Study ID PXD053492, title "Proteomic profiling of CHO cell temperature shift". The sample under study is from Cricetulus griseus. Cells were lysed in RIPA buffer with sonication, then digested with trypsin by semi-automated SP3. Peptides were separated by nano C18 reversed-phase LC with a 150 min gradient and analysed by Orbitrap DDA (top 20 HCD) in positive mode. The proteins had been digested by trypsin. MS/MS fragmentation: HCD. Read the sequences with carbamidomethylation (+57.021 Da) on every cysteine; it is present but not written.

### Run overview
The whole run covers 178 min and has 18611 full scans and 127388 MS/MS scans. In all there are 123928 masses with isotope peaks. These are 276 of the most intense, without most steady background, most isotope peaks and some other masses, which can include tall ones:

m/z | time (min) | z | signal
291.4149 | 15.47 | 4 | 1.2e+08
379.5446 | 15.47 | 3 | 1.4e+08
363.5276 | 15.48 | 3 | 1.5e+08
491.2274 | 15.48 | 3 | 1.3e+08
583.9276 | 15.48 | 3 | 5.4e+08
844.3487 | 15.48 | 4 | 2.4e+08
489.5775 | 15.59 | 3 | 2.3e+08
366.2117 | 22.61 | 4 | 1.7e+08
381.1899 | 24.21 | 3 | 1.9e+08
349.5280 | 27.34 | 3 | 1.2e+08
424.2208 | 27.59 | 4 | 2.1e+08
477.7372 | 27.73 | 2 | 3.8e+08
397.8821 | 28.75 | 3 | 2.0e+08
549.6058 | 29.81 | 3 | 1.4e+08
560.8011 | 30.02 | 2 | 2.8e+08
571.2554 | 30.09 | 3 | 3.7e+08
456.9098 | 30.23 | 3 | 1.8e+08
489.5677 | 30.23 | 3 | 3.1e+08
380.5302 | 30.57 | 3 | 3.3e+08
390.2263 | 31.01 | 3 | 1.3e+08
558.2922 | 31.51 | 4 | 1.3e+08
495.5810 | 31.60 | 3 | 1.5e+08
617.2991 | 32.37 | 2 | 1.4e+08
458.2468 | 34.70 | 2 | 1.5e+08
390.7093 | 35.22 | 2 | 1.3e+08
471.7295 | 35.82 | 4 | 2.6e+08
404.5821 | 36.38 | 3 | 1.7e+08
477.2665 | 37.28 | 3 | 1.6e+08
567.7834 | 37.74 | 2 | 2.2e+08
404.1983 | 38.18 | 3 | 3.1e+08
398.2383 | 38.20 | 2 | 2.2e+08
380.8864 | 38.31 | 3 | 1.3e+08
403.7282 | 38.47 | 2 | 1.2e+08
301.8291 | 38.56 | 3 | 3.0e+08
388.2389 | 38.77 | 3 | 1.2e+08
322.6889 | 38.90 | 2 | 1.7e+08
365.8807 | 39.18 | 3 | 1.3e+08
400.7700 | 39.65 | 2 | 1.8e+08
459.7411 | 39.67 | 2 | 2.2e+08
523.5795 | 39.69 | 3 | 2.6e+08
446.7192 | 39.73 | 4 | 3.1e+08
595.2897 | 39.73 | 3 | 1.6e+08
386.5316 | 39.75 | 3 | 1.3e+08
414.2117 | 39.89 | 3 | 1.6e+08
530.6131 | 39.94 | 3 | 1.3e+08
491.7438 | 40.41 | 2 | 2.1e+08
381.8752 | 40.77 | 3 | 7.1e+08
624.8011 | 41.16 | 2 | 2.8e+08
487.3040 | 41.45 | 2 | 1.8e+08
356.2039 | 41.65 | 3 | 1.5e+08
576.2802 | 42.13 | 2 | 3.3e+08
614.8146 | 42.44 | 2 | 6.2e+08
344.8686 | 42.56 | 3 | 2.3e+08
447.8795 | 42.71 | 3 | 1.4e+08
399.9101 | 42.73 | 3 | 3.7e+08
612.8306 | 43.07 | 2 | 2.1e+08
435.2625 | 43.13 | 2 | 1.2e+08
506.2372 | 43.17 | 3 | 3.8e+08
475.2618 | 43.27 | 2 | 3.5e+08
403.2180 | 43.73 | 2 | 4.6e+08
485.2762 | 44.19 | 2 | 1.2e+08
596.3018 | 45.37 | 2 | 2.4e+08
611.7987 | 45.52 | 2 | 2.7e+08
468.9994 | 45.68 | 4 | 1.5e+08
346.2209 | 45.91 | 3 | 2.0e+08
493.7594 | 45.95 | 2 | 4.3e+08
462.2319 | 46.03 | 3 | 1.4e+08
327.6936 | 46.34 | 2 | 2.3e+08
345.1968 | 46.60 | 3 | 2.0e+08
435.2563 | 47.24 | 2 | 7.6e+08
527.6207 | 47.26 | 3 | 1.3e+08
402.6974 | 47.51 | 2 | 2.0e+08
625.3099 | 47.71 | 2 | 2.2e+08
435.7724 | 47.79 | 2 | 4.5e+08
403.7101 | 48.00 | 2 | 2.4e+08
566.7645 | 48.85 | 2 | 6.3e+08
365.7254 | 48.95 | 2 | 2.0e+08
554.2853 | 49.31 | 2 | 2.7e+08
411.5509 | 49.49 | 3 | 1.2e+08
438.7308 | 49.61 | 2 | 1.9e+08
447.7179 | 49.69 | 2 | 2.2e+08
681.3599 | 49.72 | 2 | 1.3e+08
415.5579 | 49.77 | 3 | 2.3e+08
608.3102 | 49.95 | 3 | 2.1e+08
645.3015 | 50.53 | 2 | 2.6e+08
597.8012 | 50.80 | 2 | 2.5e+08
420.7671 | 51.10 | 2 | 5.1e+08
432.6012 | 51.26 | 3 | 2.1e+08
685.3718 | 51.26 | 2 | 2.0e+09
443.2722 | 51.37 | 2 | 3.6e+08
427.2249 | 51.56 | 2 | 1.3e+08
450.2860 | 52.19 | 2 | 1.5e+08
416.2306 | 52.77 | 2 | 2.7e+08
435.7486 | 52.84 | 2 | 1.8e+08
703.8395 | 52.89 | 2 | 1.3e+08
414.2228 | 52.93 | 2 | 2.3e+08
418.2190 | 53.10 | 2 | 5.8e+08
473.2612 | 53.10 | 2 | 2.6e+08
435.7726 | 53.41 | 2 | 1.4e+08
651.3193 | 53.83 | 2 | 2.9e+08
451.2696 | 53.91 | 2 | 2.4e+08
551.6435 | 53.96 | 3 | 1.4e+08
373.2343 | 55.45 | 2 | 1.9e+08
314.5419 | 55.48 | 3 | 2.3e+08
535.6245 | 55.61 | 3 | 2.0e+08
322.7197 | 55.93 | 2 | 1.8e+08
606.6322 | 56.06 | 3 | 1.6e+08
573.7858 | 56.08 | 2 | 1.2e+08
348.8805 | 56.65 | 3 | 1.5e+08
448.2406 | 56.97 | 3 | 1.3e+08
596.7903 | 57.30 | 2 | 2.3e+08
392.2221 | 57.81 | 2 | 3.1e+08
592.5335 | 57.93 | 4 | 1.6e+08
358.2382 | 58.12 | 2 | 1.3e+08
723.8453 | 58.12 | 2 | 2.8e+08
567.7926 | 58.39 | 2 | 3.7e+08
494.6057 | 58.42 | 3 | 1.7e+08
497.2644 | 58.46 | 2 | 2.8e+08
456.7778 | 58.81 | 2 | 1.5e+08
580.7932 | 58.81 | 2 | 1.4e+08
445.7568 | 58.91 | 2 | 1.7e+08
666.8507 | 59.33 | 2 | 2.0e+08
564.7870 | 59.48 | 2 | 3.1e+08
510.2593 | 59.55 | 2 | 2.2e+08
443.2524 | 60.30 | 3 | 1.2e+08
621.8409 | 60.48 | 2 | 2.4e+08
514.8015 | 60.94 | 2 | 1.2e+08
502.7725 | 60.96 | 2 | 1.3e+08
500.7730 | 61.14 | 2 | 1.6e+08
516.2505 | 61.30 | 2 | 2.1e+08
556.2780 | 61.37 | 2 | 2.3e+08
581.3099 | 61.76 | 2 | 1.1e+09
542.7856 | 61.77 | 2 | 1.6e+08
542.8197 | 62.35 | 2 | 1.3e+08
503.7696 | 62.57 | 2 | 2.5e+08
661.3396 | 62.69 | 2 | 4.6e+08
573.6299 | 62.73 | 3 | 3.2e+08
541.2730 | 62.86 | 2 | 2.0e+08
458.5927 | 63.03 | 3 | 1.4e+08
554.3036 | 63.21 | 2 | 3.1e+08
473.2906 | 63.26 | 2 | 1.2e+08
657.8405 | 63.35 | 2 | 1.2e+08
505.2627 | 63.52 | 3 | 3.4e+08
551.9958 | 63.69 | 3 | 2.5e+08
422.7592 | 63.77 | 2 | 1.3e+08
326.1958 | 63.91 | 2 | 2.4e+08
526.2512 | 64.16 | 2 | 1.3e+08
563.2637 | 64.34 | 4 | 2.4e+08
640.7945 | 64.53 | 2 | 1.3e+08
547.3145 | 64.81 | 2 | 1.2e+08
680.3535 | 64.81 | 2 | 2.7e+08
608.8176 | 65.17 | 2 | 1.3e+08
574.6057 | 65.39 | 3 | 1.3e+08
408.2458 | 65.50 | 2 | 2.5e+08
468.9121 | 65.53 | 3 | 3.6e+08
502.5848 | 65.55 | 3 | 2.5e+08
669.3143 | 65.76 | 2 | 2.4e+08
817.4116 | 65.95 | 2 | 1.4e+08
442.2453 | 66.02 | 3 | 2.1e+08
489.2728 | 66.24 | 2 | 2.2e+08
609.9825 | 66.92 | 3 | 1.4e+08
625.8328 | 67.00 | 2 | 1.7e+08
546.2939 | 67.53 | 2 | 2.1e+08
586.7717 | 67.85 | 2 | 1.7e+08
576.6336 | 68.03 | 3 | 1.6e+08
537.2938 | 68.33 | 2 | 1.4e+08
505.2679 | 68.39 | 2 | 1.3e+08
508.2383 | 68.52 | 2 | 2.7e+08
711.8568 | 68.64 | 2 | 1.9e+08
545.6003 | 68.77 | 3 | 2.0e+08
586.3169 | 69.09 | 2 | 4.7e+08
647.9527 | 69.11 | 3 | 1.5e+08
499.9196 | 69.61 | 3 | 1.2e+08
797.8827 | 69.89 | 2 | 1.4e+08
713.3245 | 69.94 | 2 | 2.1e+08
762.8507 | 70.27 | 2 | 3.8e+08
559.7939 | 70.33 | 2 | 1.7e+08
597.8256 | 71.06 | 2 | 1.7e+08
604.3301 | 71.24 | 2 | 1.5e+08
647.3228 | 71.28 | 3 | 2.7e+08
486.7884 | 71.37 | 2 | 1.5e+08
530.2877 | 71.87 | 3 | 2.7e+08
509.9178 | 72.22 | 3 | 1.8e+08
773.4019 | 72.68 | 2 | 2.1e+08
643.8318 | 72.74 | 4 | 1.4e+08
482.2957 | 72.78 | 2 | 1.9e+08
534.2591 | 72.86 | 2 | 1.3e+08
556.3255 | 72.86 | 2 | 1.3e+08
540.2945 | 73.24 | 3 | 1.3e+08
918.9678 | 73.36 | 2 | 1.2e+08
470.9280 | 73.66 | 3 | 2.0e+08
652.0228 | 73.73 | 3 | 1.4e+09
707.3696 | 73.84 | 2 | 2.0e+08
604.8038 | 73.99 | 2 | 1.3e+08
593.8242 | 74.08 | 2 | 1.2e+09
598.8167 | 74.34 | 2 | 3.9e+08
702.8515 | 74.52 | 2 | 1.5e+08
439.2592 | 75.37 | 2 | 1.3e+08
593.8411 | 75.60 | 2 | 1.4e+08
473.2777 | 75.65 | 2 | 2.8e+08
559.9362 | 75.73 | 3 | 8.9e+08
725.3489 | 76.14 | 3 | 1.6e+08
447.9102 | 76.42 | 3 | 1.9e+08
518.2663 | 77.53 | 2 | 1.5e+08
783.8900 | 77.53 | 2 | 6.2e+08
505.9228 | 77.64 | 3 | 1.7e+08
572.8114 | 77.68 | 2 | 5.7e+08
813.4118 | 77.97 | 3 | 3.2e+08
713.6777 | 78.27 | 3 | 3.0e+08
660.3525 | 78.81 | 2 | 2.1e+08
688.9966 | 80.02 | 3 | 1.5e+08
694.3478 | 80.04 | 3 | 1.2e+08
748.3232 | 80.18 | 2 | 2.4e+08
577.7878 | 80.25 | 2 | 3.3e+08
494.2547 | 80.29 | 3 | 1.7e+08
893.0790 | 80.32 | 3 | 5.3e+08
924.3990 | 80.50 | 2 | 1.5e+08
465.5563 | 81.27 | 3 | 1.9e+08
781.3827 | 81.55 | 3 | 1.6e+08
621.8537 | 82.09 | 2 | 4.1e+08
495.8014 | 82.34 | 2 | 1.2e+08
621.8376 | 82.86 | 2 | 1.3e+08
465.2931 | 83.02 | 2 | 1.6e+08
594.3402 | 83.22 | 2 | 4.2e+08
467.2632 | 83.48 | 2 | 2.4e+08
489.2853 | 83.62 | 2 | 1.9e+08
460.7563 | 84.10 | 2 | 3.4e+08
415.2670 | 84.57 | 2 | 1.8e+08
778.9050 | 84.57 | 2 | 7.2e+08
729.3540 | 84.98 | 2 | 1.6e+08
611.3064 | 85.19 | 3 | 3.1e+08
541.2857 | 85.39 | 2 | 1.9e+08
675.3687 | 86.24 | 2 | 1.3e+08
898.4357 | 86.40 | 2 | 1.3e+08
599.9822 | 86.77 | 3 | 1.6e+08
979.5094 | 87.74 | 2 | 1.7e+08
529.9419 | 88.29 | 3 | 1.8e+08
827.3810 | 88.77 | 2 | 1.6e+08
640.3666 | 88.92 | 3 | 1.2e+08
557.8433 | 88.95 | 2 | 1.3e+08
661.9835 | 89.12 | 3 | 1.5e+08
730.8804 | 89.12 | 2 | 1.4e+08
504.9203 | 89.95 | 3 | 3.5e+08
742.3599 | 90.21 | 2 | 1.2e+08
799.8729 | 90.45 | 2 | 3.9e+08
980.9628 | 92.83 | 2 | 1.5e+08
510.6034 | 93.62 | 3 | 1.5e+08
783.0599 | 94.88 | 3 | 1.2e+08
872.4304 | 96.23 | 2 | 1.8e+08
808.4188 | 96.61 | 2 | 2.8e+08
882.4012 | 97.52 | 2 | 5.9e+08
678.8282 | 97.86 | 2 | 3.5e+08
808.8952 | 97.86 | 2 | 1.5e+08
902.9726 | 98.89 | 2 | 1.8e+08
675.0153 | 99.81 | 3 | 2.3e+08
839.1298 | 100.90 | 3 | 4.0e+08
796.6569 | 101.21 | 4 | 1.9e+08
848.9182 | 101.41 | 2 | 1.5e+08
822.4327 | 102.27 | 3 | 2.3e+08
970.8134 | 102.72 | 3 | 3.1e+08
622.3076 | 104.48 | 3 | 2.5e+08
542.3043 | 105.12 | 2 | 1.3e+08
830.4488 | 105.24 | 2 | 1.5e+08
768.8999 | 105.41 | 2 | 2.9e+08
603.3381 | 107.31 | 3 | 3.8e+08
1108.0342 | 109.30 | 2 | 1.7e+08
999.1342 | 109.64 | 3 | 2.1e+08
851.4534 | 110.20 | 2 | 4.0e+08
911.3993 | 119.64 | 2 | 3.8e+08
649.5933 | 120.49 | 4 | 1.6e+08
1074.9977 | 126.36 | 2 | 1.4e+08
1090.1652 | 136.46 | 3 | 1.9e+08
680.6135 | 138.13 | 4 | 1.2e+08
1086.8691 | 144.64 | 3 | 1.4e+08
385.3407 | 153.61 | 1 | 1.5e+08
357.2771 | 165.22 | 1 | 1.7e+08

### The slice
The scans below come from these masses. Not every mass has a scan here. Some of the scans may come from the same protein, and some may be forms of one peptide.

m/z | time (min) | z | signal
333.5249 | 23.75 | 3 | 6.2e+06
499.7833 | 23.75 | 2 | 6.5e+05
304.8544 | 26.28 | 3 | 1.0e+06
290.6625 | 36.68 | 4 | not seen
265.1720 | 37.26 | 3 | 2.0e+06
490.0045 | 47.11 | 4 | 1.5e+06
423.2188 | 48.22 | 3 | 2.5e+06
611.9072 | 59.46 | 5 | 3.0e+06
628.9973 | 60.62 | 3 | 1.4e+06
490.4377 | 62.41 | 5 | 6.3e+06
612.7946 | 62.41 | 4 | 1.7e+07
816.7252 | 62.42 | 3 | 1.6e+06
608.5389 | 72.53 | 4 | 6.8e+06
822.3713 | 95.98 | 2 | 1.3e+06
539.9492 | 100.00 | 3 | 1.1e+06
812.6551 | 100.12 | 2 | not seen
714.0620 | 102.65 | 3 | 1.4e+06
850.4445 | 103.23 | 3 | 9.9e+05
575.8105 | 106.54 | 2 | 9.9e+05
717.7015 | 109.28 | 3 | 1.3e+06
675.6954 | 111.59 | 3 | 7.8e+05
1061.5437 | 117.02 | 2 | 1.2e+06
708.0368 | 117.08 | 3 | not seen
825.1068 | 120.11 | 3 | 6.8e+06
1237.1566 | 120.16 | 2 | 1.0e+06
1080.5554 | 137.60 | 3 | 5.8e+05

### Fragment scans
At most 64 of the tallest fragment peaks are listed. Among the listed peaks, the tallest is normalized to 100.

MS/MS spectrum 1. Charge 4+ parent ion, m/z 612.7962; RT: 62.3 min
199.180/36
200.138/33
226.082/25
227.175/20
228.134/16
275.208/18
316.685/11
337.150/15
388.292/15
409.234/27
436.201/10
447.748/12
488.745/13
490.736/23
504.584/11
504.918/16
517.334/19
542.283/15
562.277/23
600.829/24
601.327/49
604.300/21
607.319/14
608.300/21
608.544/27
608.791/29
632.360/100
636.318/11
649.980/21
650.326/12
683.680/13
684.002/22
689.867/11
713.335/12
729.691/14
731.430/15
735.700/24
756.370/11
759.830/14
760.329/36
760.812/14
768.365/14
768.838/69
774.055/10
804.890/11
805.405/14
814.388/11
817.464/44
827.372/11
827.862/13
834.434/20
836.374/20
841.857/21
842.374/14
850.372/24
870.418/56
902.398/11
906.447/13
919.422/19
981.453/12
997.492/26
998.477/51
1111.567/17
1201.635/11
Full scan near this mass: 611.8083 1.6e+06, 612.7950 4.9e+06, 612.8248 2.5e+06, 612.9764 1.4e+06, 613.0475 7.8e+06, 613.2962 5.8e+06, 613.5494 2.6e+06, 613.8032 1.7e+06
Proposed peptide: ENGVTHAIDYHTTDYVDEIKK (secure)
Identified fragments: {"b2-18": 226.082, "y2": 275.208, "y5^2+": 316.685, "y3": 388.292, "y7^2+": 447.748, "y12^3+": 504.584, "y12^3+ M+1": 504.918, "y4": 517.334, "y15^3+": 604.300, "prec-18^4+": 608.300, "prec-17^4+": 608.544, "prec-17^4+ M+1": 608.791, "y5": 632.360, "y16^3+": 649.980, "y6": 731.430, "y19^3+": 735.700, "y12^2+": 756.370, "b14-18^2+": 768.838, "y13-18^2+": 804.890, "b15-18^2+": 850.372, "y14^2+": 870.418, "b9-18": 919.422}
Probable co-eluting peptide: ILQSFTVDSSK [z=2] - b2 227.175, y4 436.201, y6 636.318, y9 998.477, y10 1111.567

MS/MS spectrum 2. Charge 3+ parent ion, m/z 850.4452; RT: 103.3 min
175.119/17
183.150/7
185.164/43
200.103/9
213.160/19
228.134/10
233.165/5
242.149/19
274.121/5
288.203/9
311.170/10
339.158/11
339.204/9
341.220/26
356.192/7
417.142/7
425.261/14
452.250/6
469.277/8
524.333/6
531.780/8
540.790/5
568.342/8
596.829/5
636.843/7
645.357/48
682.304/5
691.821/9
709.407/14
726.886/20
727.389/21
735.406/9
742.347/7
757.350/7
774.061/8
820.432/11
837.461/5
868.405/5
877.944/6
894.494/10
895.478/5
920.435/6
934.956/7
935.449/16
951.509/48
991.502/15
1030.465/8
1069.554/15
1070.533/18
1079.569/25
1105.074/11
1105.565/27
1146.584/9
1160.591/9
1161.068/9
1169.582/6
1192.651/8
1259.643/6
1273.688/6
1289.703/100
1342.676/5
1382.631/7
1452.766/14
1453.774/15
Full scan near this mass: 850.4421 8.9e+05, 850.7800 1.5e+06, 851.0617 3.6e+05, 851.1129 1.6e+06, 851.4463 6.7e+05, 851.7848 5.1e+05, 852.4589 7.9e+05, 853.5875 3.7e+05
Proposed peptide: VLQAGVLDDWYPLQGGQGQVHLR (secure)
Identified fragments: {"y1": 175.119, "a2": 185.164, "internal QA": 200.103, "b2": 213.160, "internal QV": 228.134, "internal LQ": 242.149, "y2": 288.203, "internal PLQ": 339.204, "b3": 341.220, "internal QAGV": 356.192, "internal DDW": 417.142, "y3": 425.261, "b5-17": 452.250, "b5": 469.277, "y4": 524.333, "y10-17^2+": 531.780, "b6": 568.342, "y11^2+": 596.829, "y12-17^2+": 636.843, "y12^2+": 645.357, "y6": 709.407, "y13^2+": 726.886, "y13^2+ M+1": 727.389, "y7-17": 820.432, "y7": 837.461, "y8": 894.494, "y16^2+": 934.956, "y9": 951.509, "y17^2+": 991.502, "y19^2+": 1069.554, "y10": 1079.569, "y20^2+": 1105.074, "y21-17^2+": 1160.591, "y11": 1192.651, "y12": 1289.703, "y13": 1452.766, "y13 M+1": 1453.774}

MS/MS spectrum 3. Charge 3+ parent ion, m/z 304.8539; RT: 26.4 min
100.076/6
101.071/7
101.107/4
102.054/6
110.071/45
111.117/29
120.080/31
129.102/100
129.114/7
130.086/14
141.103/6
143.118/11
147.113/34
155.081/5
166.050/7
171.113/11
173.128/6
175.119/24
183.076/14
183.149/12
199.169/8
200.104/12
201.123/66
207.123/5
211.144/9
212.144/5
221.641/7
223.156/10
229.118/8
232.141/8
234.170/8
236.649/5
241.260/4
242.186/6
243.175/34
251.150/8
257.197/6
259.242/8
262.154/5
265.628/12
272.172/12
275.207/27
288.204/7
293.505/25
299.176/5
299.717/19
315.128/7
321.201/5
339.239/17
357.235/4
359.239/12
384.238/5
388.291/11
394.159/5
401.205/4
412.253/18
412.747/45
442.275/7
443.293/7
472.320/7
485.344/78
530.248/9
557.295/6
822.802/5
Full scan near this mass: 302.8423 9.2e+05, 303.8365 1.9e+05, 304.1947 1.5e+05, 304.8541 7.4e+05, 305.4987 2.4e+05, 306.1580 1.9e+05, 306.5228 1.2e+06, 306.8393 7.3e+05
Proposed peptide: AQDLPLKK (secure)
Identified fragments: {"imm. Q": 101.071, "imm. K": 101.107, "y1-18": 129.102, "y1-17": 130.086, "y1": 147.113, "b2-17": 183.076, "b2": 200.104, "y4^2+": 243.175, "y2-18": 257.197, "y2": 275.207, "prec-17^3+": 299.176, "y5^2+": 299.717, "b3": 315.128, "internal PLK": 339.239, "y3": 388.291, "y7-18^2+": 412.253, "y7-17^2+": 412.747, "y4": 485.344}

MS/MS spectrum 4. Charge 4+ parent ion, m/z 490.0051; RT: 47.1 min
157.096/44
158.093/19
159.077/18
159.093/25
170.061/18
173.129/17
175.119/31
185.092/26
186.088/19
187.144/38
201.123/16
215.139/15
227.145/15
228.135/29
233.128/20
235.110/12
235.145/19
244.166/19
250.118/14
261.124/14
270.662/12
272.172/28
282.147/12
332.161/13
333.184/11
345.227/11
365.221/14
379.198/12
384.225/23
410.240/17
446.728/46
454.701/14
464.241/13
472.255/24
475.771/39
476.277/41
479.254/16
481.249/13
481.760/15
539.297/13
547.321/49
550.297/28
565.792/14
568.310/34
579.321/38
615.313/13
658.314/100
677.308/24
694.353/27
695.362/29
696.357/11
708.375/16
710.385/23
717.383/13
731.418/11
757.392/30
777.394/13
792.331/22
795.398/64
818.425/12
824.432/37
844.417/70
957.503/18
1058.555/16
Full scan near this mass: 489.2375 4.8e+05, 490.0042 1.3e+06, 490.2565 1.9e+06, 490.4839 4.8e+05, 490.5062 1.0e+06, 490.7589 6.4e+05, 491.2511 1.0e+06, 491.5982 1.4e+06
Proposed peptide: GTKPPSPYATLSVGETSHK (secure)
Identified fragments: {"b2": 159.077, "y8^3+": 282.147, "internal PYA": 332.161, "b7^2+": 333.184, "y7^2+": 379.198, "b4": 384.225, "internal KPPS": 410.240, "y4": 472.255, "y9^2+": 479.254, "b6-18": 550.297, "b6": 568.310, "y6": 658.314, "y13^2+": 695.362, "y7": 757.392, "y8": 844.417, "y9": 957.503, "y10": 1058.555}

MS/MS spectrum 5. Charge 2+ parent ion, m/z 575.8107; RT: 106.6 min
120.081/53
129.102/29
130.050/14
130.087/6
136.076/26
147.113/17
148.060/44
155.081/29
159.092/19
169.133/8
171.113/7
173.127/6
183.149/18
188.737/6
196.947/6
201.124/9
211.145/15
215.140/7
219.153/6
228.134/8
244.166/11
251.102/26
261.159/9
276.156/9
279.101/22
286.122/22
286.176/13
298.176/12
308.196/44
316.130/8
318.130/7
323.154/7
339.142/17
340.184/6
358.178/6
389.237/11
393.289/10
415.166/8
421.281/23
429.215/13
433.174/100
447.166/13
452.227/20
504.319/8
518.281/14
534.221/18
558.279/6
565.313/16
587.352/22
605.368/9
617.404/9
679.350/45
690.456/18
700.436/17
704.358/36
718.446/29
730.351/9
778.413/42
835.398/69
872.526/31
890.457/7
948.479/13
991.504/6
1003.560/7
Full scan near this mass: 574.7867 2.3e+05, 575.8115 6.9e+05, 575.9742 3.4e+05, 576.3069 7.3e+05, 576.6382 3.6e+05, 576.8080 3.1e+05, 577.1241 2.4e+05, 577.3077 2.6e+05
Proposed peptide: LPPLPVTPGME (secure)
Identified fragments: {"y1-18": 130.050, "y1": 148.060, "a2": 183.149, "b2": 211.145, "y2": 279.101, "internal PGM": 286.122, "internal PVT": 298.176, "b3": 308.196, "y4-18": 415.166, "b4": 421.281, "y4": 433.174, "internal PPLPV": 504.319, "y5": 534.221, "internal PPLPVT": 605.368, "b6": 617.404, "a7": 690.456, "b7-18": 700.436, "b7": 718.446, "y7": 730.351, "b9": 872.526, "b10": 1003.560}

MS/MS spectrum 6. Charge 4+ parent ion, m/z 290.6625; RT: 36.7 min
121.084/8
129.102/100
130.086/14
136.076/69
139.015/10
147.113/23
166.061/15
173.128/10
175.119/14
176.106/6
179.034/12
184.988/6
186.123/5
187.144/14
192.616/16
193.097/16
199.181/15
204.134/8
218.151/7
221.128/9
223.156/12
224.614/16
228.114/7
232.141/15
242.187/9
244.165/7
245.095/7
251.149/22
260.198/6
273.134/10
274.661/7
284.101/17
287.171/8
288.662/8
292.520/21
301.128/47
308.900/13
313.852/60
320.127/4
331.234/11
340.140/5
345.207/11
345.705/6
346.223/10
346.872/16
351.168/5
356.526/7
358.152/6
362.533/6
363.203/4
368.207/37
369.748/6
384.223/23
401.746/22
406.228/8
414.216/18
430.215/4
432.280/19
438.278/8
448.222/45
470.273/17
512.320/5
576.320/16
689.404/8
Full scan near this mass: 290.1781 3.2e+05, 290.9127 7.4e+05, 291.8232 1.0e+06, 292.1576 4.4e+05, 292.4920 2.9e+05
Proposed peptide: GYHLLKPM[+15.9949]GK (secure)
Identified fragments: {"y1-18": 129.102, "y1-17": 130.086, "imm. Y": 136.076, "y1": 147.113, "y2-18": 186.123, "y4-64^2+": 192.616, "a2": 193.097, "y2": 204.134, "y4^2+": 224.614, "prec-64^4+": 274.661, "y3-64": 287.171, "y5^2+": 288.662, "y8^3+": 313.852, "b3-18": 340.140, "y6^2+": 345.207, "y3": 351.168, "b3": 358.152, "y9^3+": 368.207, "y7-64^2+": 369.748, "y4-64": 384.223, "y7^2+": 401.746, "internal YHL": 414.216, "y4-18": 430.215, "y8-64^2+": 438.278, "y4": 448.222, "y8^2+": 470.273, "y5-64": 512.320, "y5": 576.320, "y6": 689.404}

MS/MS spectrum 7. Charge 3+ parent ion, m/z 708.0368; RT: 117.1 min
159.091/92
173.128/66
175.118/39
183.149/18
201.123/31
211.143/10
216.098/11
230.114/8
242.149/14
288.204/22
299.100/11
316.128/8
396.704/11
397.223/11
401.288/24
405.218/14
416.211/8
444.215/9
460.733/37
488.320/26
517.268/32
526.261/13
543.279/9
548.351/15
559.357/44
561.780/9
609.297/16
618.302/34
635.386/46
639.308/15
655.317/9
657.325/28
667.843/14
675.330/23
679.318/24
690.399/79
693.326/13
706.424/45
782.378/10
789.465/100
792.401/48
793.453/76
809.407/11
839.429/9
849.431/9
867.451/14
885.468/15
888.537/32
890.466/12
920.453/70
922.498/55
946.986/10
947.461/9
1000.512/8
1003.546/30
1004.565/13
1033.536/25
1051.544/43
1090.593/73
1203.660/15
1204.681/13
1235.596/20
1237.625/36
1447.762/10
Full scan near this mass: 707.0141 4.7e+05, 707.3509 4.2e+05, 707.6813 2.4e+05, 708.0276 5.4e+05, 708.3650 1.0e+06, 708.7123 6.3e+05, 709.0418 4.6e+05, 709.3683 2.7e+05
Proposed peptide: TVSQTSAPIWEESASFLIR (probable)
Identified fragments: {"imm. W": 159.091, "a2": 173.128, "y1": 175.118, "internal PI-28": 183.149, "b2": 201.123, "internal PI": 211.143, "internal SQ": 216.098, "internal QT": 230.114, "y2": 288.204, "internal WE": 316.128, "internal PIW": 397.223, "y3": 401.288, "b4": 416.211, "b5": 517.268, "y4": 548.351, "y5": 635.386, "b7-18": 657.325, "b7": 675.330, "y6": 706.424, "y7": 793.453, "b9-18": 867.451, "b9": 885.468, "y8": 922.498, "y9-18": 1033.536, "y9": 1051.544, "y10": 1237.625, "y12": 1447.762}
Probable co-eluting peptide: VQHQDALQISDVVMASLLR [z=3] - y4 488.320, y5 559.357, b6 679.318, y6 690.399, y7 789.465, b7 792.401, y8 888.537, b8 920.453, y10 1090.593, b11 1235.596

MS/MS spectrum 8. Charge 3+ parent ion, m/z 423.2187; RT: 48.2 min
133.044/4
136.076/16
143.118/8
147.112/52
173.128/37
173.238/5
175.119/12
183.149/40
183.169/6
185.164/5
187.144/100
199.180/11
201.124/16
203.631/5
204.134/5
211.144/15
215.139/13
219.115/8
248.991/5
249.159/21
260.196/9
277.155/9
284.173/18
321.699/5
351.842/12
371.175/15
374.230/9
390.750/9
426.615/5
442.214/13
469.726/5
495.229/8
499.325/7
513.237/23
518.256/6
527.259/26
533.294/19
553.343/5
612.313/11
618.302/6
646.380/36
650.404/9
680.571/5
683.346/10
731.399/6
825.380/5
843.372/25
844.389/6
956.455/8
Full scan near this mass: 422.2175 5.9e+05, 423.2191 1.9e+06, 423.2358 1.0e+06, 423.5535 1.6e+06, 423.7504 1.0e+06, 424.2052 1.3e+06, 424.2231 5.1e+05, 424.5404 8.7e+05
Proposed peptide: TLPLCAVGGDHK (secure)
Identified fragments: {"imm. C(cam)": 133.044, "y1": 147.112, "internal LP-28": 183.149, "a2": 187.144, "internal LP": 211.144, "b2": 215.139, "y2": 284.173, "y10^3+": 351.842, "internal PLC": 371.175, "internal PLCA": 442.214, "y9-18^2+": 469.726, "y5-18": 495.229, "y5": 513.237, "y10-18^2+": 518.256, "y10^2+": 527.259, "y6": 612.313, "y7": 683.346, "y8-18": 825.380, "y8": 843.372, "y9": 956.455}

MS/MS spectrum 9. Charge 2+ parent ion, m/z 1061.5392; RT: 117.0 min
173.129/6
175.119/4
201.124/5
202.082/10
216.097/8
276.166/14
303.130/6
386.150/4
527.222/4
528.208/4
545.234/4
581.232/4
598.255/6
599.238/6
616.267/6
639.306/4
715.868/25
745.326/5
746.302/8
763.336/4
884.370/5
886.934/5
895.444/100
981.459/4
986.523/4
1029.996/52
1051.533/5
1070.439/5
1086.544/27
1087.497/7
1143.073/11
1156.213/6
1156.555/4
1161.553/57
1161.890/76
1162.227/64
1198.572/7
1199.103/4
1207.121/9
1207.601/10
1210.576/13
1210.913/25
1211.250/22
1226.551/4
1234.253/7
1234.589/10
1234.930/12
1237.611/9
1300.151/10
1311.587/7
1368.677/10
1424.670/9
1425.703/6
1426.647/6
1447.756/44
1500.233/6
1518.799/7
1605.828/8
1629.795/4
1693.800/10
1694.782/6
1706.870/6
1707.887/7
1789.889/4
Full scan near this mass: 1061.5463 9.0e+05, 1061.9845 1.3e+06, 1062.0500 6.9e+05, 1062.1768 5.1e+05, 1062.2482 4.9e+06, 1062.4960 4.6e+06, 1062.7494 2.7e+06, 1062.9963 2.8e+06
The same neutral mass as scan 7, at another charge and at about the same time. Recurring here: scan 7's b2, y1, y9, y10 and y12.
Proposed peptide: TVSQTSAPIWEESASFLIR (probable)
Identified fragments: {"a2": 173.129, "y1": 175.119, "b2": 201.124, "y12-17^2+": 715.868, "y9": 1051.533, "y10": 1237.611, "y12": 1447.756, "y13": 1518.799, "y14": 1605.828, "y15": 1706.870, "y15 M+1": 1707.887}
Probable co-eluting peptide: SNTGGQAFPQCVFDHWQILPGDPFDNSSRPSQVVAETR [z=4] - b2 202.082, y2 276.166, b3 303.130, b6 545.234, b7 616.267, b8 763.336, y9 986.523, y16 1789.889

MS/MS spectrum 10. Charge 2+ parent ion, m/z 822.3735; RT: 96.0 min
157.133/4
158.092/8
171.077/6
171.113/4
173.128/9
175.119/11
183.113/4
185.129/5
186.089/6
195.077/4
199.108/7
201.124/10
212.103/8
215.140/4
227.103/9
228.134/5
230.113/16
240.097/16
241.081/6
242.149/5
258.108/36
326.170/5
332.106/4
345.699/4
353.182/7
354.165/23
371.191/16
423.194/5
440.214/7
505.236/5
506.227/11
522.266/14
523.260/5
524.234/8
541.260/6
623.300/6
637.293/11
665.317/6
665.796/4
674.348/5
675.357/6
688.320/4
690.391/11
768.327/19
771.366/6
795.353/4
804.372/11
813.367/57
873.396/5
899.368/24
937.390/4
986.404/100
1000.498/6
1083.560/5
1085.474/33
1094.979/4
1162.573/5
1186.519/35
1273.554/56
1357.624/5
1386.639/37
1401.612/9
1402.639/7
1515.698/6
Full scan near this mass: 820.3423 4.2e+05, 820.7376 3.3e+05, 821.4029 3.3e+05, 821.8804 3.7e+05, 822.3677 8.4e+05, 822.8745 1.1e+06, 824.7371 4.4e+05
Proposed peptide: QELSTVSMMDEFAR (secure)
Identified fragments: {"y1-17": 158.092, "internal LS-28": 173.128, "y1": 175.119, "internal LS-18": 183.113, "internal LS": 201.124, "a2": 230.113, "b2-18": 240.097, "b2-17": 241.081, "b2": 258.108, "b3-18": 353.182, "b3-17": 354.165, "b3": 371.191, "b4-18": 440.214, "y4-17": 505.236, "y4": 522.266, "b5-18": 541.260, "y5": 637.293, "y6": 768.327, "prec-18^2+": 813.367, "y7": 899.368, "y8": 986.404, "y9": 1085.474, "y10": 1186.519, "y11": 1273.554, "y12": 1386.639}

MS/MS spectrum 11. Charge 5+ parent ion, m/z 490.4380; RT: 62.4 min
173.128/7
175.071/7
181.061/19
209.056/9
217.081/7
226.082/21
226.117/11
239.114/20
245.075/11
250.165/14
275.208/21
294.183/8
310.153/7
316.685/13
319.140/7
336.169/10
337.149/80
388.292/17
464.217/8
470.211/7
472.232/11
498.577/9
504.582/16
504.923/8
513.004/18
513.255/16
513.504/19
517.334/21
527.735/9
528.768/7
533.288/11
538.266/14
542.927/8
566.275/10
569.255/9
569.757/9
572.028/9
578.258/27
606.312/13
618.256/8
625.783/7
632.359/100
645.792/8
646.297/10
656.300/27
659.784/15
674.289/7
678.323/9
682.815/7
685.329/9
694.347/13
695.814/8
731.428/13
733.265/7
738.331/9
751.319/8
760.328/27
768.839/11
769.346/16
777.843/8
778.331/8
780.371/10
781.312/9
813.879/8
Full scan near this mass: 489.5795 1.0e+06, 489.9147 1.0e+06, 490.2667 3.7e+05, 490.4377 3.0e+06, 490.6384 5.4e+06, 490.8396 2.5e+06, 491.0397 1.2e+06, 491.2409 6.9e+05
The same neutral mass as scan 1, in a different charge state and at about the same time. Shared peaks include scan 1's y2, y3, y4, y5, y5^2+, y6 and y12^3+.
Proposed peptide: ENGVTHAIDYHTTDYVDEIKK (probable)
Identified fragments: {"b2-18": 226.082, "y4-18^2+": 250.165, "y2": 275.208, "internal THA": 310.153, "y5^2+": 316.685, "y3": 388.292, "y12^3+": 504.582, "y4": 517.334, "y13^3+": 542.927, "y10^2+": 606.312, "y5": 632.359, "y6": 731.428, "b14-18^2+": 768.839, "b14-18^2+ M+1": 769.346, "b14^2+": 777.843, "y13^2+": 813.879}

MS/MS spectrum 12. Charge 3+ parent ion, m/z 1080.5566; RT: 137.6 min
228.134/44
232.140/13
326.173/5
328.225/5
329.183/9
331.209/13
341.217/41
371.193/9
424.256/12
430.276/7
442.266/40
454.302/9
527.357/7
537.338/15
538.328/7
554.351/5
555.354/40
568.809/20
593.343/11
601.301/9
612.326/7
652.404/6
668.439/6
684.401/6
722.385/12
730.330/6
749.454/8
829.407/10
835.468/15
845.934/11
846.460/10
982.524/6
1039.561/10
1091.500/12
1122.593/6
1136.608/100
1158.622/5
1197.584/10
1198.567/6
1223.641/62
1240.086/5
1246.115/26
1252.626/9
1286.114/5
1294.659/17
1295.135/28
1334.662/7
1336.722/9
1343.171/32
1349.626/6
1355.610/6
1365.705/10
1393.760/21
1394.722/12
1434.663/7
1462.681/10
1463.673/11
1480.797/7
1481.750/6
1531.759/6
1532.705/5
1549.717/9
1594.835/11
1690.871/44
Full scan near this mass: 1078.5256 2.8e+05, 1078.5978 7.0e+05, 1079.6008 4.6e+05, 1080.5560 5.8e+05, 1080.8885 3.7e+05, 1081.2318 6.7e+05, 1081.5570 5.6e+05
Proposed peptide: LNIITPPPPPDEVFDNSGLSPGFLEYVVGR (secure)
Identified fragments: {"b2": 228.134, "y2": 232.140, "internal IIT": 328.225, "y3": 331.209, "b3": 341.217, "y4": 430.276, "internal NIIT": 442.266, "b4": 454.302, "a5": 527.357, "b5-18": 537.338, "b5-17": 538.328, "b5": 555.354, "y10^2+": 568.809, "y5": 593.343, "internal PPPPPD": 601.301, "y11^2+": 612.326, "b6": 652.404, "y6": 722.385, "b7": 749.454, "y7": 835.468, "y8": 982.524, "y9": 1039.561, "y10": 1136.608, "y22^2+": 1197.584, "y11": 1223.641, "y23^2+": 1246.115, "y24-17^2+": 1286.114, "y24^2+": 1294.659, "y25-17^2+": 1334.662, "y12": 1336.722, "y25^2+": 1343.171, "y13": 1393.760, "y14": 1480.797, "y15": 1594.835}

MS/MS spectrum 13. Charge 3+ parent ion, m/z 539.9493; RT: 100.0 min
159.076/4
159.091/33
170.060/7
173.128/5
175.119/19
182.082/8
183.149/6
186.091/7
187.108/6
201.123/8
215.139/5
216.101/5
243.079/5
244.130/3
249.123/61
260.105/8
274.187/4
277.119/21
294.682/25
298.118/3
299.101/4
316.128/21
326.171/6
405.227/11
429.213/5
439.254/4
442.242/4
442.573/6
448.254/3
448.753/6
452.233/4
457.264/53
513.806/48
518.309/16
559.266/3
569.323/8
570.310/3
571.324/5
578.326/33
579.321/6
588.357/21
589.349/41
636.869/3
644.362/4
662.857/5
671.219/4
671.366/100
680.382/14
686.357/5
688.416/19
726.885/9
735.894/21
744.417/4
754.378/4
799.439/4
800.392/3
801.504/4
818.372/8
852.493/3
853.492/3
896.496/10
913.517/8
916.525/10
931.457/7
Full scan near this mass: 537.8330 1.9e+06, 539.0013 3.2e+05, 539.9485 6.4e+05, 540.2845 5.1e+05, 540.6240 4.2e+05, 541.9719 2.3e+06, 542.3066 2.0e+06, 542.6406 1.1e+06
Proposed peptide: FEWELPLDGSLRR (secure)
Identified fragments: {"imm. W": 159.091, "internal SL-28": 173.128, "y1": 175.119, "internal SL": 201.123, "a2": 249.123, "b2": 277.119, "y5^2+": 294.682, "internal EW-18": 298.118, "internal EW": 316.128, "internal PLD": 326.171, "internal WEL": 429.213, "internal LPLD": 439.254, "y8-18^2+": 448.254, "y8-17^2+": 448.753, "y8^2+": 457.264, "y9^2+": 513.806, "y10-18^2+": 569.323, "y10^2+": 578.326, "y5": 588.357, "y11-17^2+": 662.857, "y11^2+": 671.366, "y6-17": 686.357, "y12-18^2+": 726.885, "y12^2+": 735.894, "y7-17": 799.439, "y8-17": 896.496, "y8": 913.517}

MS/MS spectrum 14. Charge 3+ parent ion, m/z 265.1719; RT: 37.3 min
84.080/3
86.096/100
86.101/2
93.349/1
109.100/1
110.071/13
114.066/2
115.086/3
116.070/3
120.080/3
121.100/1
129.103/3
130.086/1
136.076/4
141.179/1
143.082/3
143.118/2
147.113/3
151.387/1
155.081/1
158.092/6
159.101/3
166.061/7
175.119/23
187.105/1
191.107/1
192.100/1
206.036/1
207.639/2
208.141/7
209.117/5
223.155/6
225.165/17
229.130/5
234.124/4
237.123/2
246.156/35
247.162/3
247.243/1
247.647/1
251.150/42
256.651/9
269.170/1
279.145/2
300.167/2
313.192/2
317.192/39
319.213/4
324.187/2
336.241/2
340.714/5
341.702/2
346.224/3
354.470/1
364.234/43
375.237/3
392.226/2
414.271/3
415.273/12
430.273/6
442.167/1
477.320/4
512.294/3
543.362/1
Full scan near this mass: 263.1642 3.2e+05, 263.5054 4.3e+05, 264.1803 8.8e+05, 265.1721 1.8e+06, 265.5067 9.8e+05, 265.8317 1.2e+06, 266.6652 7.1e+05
Proposed peptide: IHLLAAR (secure)
Identified fragments: {"imm. L/I": 86.096, "imm. H": 110.071, "internal AA-28": 115.086, "internal AA": 143.082, "y1-17": 158.092, "y3^2+": 159.101, "y1": 175.119, "a2": 223.155, "y2-17": 229.130, "y2": 246.156, "b2": 251.150, "y3-17": 300.167, "y3": 317.192, "a3": 336.241, "y6^2+": 340.714, "b3-18": 346.224, "b3": 364.234, "y4": 430.273, "b4": 477.320, "y5": 543.362}

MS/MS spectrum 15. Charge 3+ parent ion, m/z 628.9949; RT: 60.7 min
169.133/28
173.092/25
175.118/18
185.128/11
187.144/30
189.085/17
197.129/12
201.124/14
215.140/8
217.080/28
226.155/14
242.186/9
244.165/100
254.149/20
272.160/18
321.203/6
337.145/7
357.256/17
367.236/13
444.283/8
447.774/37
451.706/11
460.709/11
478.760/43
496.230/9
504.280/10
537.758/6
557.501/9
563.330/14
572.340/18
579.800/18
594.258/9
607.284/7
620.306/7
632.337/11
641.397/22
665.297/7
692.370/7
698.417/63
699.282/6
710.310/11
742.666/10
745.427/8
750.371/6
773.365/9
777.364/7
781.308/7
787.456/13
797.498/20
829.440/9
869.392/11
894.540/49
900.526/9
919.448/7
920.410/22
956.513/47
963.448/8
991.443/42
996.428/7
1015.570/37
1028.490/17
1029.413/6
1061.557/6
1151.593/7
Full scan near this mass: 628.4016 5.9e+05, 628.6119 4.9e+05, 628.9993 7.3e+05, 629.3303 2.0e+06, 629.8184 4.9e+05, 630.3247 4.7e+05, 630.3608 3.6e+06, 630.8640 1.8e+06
Proposed peptide: LPHGDSPSEAPVGPLGQVK (probable)
Identified fragments: {"internal PVG": 254.149, "y6^2+": 321.203, "internal VGPL": 367.236, "y9^2+": 447.774, "b9-18^2+": 451.706, "b9^2+": 460.709, "b10^2+": 496.230, "b6": 607.284, "y6": 641.397, "y7": 698.417, "b8-18": 773.365, "y8": 797.498, "y9": 894.540, "b9": 920.410, "a10": 963.448, "b10": 991.443}

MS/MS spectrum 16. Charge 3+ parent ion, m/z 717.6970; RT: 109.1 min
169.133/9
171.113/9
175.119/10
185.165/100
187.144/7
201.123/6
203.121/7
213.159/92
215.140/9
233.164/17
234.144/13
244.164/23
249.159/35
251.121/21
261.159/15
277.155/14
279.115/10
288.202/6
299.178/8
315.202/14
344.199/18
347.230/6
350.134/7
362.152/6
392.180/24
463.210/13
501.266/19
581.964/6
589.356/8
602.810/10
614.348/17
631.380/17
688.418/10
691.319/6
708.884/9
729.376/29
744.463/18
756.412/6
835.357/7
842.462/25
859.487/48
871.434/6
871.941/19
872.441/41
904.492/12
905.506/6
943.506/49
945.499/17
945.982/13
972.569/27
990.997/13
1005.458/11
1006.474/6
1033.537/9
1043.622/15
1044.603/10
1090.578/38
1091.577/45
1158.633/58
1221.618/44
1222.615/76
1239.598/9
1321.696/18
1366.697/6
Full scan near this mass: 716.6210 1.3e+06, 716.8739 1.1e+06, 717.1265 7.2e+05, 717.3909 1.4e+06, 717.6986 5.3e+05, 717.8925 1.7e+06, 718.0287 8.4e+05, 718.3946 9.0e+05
Proposed peptide: AVCGFHLGYLESEVELISK (probable)
Identified fragments: {"b2": 171.113, "y2": 234.144, "y3": 347.230, "y5": 589.356, "y6": 688.418, "y8": 904.492, "y17^2+": 990.997, "b9": 1005.458, "y9": 1033.537, "y12": 1366.697}
Probable co-eluting peptide: IVMFTIDIGEAPK [z=2] - b2 213.159, y2 244.164, y3 315.202, b3 344.199, y5 501.266, y6 614.348, y7 729.376, y8 842.462, y9 943.506, y10 1090.578, y11 1221.618

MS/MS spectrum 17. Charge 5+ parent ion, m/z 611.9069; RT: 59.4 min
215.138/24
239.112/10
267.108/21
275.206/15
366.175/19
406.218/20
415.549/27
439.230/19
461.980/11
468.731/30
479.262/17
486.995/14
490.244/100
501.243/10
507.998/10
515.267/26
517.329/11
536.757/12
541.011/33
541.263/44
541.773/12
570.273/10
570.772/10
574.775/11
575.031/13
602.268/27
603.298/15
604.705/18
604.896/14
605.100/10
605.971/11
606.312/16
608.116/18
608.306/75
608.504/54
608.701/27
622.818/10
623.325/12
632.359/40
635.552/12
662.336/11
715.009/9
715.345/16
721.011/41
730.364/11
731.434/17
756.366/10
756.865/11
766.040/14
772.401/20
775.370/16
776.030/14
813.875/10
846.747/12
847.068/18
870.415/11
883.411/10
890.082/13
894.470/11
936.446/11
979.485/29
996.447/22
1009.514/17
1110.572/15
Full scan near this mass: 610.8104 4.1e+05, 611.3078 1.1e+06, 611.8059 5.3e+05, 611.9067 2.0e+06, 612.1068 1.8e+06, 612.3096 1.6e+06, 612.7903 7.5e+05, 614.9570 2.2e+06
Proposed peptide: HEVLKENGVTHAIDYHTTDYVDEIKK via the M+1 peak (probable)
Identified fragments: {"a2": 239.112, "b2": 267.108, "y2": 275.206, "b3": 366.175, "b11^3+": 415.549, "b12^3+": 439.230, "b4": 479.262, "b14^3+": 515.267, "y4": 517.329, "y10^2+": 606.312, "prec-18^5+": 608.116, "prec-17^5+": 608.306, "prec-17^5+ M+1": 608.504, "prec-17^5+ M+2": 608.701, "b11^2+": 622.818, "b11^2+ M+1": 623.325, "y5": 632.359, "b19^3+": 721.011, "y6": 731.434, "y12^2+": 756.366, "y12^2+ M+1": 756.865, "b14^2+": 772.401, "b20^3+": 775.370, "y13^2+": 813.875, "b22^3+": 846.747, "y14^2+": 870.415, "y8": 1009.514, "y9": 1110.572}

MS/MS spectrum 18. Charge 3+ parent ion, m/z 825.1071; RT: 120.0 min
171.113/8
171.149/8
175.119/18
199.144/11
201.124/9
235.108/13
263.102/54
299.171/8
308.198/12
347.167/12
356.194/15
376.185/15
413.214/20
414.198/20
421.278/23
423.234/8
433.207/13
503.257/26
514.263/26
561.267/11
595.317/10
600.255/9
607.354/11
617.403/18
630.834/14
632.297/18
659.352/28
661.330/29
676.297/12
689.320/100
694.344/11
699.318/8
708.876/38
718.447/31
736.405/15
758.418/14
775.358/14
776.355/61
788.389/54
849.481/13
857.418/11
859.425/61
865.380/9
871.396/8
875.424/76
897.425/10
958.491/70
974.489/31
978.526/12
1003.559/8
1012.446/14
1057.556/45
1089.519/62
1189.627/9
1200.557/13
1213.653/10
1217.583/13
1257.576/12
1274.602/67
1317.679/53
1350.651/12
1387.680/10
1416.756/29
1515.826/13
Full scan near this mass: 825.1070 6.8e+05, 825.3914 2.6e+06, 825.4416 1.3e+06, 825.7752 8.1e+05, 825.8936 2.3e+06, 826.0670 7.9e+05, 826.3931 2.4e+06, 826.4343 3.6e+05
Compared with scan 5, the neutral mass is about 1322.69 Da heavier. The peaks in common include scan 5's b3, b4, b6, b7 and b10.
Proposed peptide: LPPLPVTPGMEGAGVVVAVGEGVGDR (probable)
Identified fragments: {"internal VA": 171.113, "internal VV-28": 171.149, "y1": 175.119, "internal VV": 199.144, "internal VT": 201.124, "b3": 308.198, "y3": 347.167, "b4": 421.278, "y5": 503.257, "b6": 617.403, "y6": 632.297, "y7": 689.320, "b7": 718.447, "y8": 788.389, "y9": 859.425, "y10": 958.491, "b10": 1003.559, "y11": 1057.556, "b12": 1189.627, "y13": 1213.653, "b14": 1317.679, "b15": 1416.756, "b16": 1515.826}
Probable co-eluting peptide: LHDVNNDGFLDEQELEALFTR [z=3] - y3 423.234, y5 607.354, y7 849.481, b8 865.380, y8 978.526, b9 1012.446, y11 1350.651

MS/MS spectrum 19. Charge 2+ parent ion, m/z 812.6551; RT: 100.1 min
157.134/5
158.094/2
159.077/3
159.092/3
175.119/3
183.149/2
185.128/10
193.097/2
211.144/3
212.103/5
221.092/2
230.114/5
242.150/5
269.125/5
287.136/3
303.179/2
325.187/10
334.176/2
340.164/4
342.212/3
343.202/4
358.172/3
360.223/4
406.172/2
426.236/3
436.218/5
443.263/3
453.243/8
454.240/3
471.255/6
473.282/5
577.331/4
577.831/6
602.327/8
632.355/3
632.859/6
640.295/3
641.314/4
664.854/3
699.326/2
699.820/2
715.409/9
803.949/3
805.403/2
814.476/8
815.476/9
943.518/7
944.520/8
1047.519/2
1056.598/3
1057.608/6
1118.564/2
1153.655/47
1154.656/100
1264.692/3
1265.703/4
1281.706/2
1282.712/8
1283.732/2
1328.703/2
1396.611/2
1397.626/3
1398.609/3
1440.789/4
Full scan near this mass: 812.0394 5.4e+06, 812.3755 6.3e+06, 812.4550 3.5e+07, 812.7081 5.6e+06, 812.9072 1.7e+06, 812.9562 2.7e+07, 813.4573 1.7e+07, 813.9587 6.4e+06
Proposed peptide: unidentified
Seems to contain ions of: LAGTQPLEVLEAVQR [z=2] - y1 175.119, b2 185.128, b3 242.150, y2 303.179, b5 471.255, y4 473.282, y5 602.327, y6 715.409, y7 814.476, y8 943.518, y9 1056.598, y10 1153.655

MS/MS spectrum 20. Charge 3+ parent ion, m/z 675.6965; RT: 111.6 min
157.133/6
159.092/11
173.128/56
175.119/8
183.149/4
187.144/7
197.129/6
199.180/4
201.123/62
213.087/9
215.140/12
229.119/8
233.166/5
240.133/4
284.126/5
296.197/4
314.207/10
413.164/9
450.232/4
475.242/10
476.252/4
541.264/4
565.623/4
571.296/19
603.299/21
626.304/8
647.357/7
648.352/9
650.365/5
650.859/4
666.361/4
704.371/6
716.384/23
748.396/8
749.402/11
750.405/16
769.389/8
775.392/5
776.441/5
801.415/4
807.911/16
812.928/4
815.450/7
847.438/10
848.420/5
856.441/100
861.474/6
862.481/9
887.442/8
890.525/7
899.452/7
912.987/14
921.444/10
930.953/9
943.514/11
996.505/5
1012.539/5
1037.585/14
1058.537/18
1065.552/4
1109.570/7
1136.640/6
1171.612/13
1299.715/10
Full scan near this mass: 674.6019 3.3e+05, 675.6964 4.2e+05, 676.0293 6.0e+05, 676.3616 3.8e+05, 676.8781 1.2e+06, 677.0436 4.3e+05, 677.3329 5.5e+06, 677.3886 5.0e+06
Proposed peptide: SLLPDAEKLDQVLQWNR (secure)
Identified fragments: {"imm. W": 159.092, "a2": 173.128, "y1": 175.119, "b2": 201.123, "internal PD": 213.087, "internal LD": 229.119, "internal PDA": 284.126, "b3-18": 296.197, "b3": 314.207, "internal PDAE": 413.164, "y3": 475.242, "internal PDAEK": 541.264, "y14^3+": 571.296, "y4": 603.299, "y10^2+": 650.365, "y5": 716.384, "y12^2+": 750.405, "y13^2+": 807.911, "y6": 815.450, "y14-18^2+": 847.438, "y14^2+": 856.441, "y15^2+": 912.987, "y7": 943.514, "y8": 1058.537, "b10-17": 1065.552, "y9": 1171.612, "y10": 1299.715}

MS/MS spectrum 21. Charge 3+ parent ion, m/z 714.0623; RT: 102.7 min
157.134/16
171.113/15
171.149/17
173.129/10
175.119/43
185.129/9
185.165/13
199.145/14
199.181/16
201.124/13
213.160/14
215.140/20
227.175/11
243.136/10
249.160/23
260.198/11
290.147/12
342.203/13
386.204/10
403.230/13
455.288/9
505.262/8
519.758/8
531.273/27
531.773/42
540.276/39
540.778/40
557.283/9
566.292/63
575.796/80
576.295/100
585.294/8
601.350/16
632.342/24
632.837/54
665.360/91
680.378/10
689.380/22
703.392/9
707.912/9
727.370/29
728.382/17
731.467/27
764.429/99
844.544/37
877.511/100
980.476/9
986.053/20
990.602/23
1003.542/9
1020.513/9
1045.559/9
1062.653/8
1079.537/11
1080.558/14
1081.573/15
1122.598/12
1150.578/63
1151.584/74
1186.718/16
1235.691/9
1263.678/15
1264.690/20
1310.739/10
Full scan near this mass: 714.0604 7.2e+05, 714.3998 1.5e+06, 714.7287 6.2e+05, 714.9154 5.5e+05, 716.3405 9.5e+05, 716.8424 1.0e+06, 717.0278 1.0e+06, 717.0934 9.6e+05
Proposed peptide: GISSRPEPPSAAILVVYLDR (secure)
Identified fragments: {"internal AI-28": 157.134, "b2": 171.113, "internal VV-28": 171.149, "internal IS-28": 173.129, "y1": 175.119, "internal AI": 185.129, "internal LV-28": 185.165, "internal VV": 199.145, "internal IL-28": 199.181, "internal IS": 201.124, "internal LV": 213.160, "internal IL": 227.175, "y2": 290.147, "y3-17": 386.204, "y3": 403.230, "b11-18^2+": 531.273, "b11^2+": 540.276, "b11^2+ M+1": 540.778, "y4": 566.292, "b12^2+": 575.796, "b12^2+ M+1": 576.295, "y11-18^2+": 601.350, "b13^2+": 632.342, "y5": 665.360, "b7": 727.370, "y6": 764.429, "y7": 877.511, "y8": 990.602, "b11": 1079.537, "b12": 1150.578, "b12 M+1": 1151.584, "b13": 1263.678, "b13 M+1": 1264.690}

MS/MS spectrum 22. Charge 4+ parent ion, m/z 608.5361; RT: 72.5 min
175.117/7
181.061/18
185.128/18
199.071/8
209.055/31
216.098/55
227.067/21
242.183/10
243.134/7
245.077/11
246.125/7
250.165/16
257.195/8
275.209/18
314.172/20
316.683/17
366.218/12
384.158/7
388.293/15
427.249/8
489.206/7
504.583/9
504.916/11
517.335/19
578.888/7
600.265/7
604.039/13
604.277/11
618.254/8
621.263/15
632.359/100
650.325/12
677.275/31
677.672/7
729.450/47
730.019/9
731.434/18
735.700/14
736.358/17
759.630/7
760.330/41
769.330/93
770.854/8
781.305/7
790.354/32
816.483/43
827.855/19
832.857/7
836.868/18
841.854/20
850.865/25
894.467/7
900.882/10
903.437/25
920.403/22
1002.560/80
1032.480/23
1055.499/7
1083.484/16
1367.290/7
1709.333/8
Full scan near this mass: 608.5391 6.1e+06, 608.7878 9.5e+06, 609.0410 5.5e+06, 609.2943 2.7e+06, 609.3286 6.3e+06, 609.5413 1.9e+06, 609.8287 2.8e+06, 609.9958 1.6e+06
Compared with scan 11, this peptide measures about 17.04 Da lighter. Shared peaks include scan 11's y2, y3, y4, y5, y5^2+, y6 and y12^3+. Moved by the same mass, divided by the ion's charge: that scan's b14^2+ to 769.330.
Proposed peptide: EN[-17.0265]GVTHAIDYHTTDYVDEIKK (favoured)
Identified fragments: {"internal AI": 185.128, "a2": 199.071, "b2-18": 209.055, "b2": 227.067, "internal EI": 243.134, "internal DE": 245.077, "y4-18^2+": 250.165, "y2": 275.209, "y5^2+": 316.683, "y6^2+": 366.218, "y3": 388.293, "y12^3+": 504.583, "y12^3+ M+1": 504.916, "y4": 517.335, "prec-18^4+": 604.039, "prec-17^4+": 604.277, "b6": 621.263, "y5": 632.359, "y6": 731.434, "y19^3+": 735.700, "b14-18^2+": 760.330, "b14^2+": 769.330, "b15-18^2+": 841.854, "b15^2+": 850.865, "b9": 920.403, "b10": 1083.484}

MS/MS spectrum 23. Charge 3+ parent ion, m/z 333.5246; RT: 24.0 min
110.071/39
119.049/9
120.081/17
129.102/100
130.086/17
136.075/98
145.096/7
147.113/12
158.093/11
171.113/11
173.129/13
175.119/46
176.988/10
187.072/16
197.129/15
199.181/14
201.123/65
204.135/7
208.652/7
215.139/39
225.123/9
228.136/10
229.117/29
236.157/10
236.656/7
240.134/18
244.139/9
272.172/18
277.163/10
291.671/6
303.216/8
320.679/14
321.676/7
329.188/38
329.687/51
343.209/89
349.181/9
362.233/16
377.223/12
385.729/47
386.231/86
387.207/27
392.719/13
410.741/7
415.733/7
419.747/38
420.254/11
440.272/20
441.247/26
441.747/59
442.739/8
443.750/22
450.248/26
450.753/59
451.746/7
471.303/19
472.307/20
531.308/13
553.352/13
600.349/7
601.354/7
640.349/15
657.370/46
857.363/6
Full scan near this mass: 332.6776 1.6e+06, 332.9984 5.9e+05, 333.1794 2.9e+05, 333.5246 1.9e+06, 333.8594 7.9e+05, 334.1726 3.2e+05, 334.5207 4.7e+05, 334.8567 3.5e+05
Proposed peptide: VELGEKPAR (secure)
Identified fragments: {"y1-17": 158.093, "y1": 175.119, "a2": 201.123, "b2": 229.117, "y4^2+": 236.157, "y5-18^2+": 291.671, "y6-17^2+": 320.679, "y6^2+": 329.188, "y3": 343.209, "y7-17^2+": 377.223, "y7^2+": 385.729, "y8-18^2+": 441.247, "y8^2+": 450.248, "y4": 471.303, "y5": 600.349, "y6-17": 640.349, "y6": 657.370}

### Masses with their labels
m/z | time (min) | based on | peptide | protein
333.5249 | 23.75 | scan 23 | VELGEKPAR | Esyt1
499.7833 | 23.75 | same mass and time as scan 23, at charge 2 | VELGEKPAR | Esyt1
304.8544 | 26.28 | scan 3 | AQDLPLKK | Esyt1
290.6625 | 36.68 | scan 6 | GYHLLKPM[+15.9949]GK | Synaptic vesicle membrane protein VAT-1 homolog (A0A8C2LCW7)
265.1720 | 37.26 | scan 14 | IHLLAAR | Esyt1
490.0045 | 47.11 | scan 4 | GTKPPSPYATLSVGETSHK | Esyt1
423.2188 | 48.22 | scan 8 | TLPLCAVGGDHK | Nup37
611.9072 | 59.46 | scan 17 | HEVLKENGVTHAIDYHTTDYVDEIKK via the M+1 peak | Synaptic vesicle membrane protein VAT-1 homolog (A0A8C2LCW7)
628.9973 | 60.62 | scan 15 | LPHGDSPSEAPVGPLGQVK | Esyt1
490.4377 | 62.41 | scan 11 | ENGVTHAIDYHTTDYVDEIKK | Synaptic vesicle membrane protein VAT-1 homolog (A0A8C2LCW7)
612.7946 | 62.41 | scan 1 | ENGVTHAIDYHTTDYVDEIKK | Synaptic vesicle membrane protein VAT-1 homolog (A0A8C2LCW7)
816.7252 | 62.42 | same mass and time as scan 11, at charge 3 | ENGVTHAIDYHTTDYVDEIKK | Synaptic vesicle membrane protein VAT-1 homolog (A0A8C2LCW7)
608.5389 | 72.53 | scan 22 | EN[-17.0265]GVTHAIDYHTTDYVDEIKK (uncertain) | Synaptic vesicle membrane protein VAT-1 homolog (A0A8C2LCW7), if the peptide is right
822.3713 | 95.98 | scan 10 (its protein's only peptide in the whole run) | QELSTVSMMDEFAR | Guided entry of tail-anchored proteins factor 1 (A0A061I4G0) (rests on one peptide)
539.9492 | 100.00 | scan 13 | FEWELPLDGSLRR | Esyt1
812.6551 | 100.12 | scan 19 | unlabelled | -
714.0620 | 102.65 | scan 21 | GISSRPEPPSAAILVVYLDR | Esyt1
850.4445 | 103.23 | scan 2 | VLQAGVLDDWYPLQGGQGQVHLR | Esyt1
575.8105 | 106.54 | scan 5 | LPPLPVTPGME | Synaptic vesicle membrane protein VAT-1 homolog (A0A8C2LCW7)
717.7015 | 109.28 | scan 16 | AVCGFHLGYLESEVELISK | Synaptic vesicle membrane protein VAT-1 homolog (A0A8C2LCW7)
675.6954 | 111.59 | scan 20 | SLLPDAEKLDQVLQWNR | Esyt1
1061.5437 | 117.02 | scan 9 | TVSQTSAPIWEESASFLIR | Esyt1
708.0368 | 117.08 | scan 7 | TVSQTSAPIWEESASFLIR | Esyt1
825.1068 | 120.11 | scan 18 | LPPLPVTPGMEGAGVVVAVGEGVGDR | Synaptic vesicle membrane protein VAT-1 homolog (A0A8C2LCW7)
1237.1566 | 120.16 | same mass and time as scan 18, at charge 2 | LPPLPVTPGMEGAGVVVAVGEGVGDR | Synaptic vesicle membrane protein VAT-1 homolog (A0A8C2LCW7)
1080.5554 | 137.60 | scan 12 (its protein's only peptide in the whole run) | LNIITPPPPPDEVFDNSGLSPGFLEYVVGR | Prrg1 (rests on one peptide)

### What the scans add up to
- Scans 1, 5, 6, 11, 16, 17 and 18: 6 peptides of Synaptic vesicle membrane protein VAT-1 homolog (A0A8C2LCW7). These scans cover residues 116-141, 239-264, 285-294 and 335-353 of its 406 residues. Scan 22 may belong here too.
- Scans 2, 3, 4, 7, 9, 13, 14, 15, 20, 21 and 23: 10 peptides of Extended synaptotagmin-1 (Esyt1, A0A8C2MCB3). These scans cover residues 175-183, 324-330, 414-436, 441-485, 803-821, 824-842, 946-964 and 1029-1041 of its 1092 residues.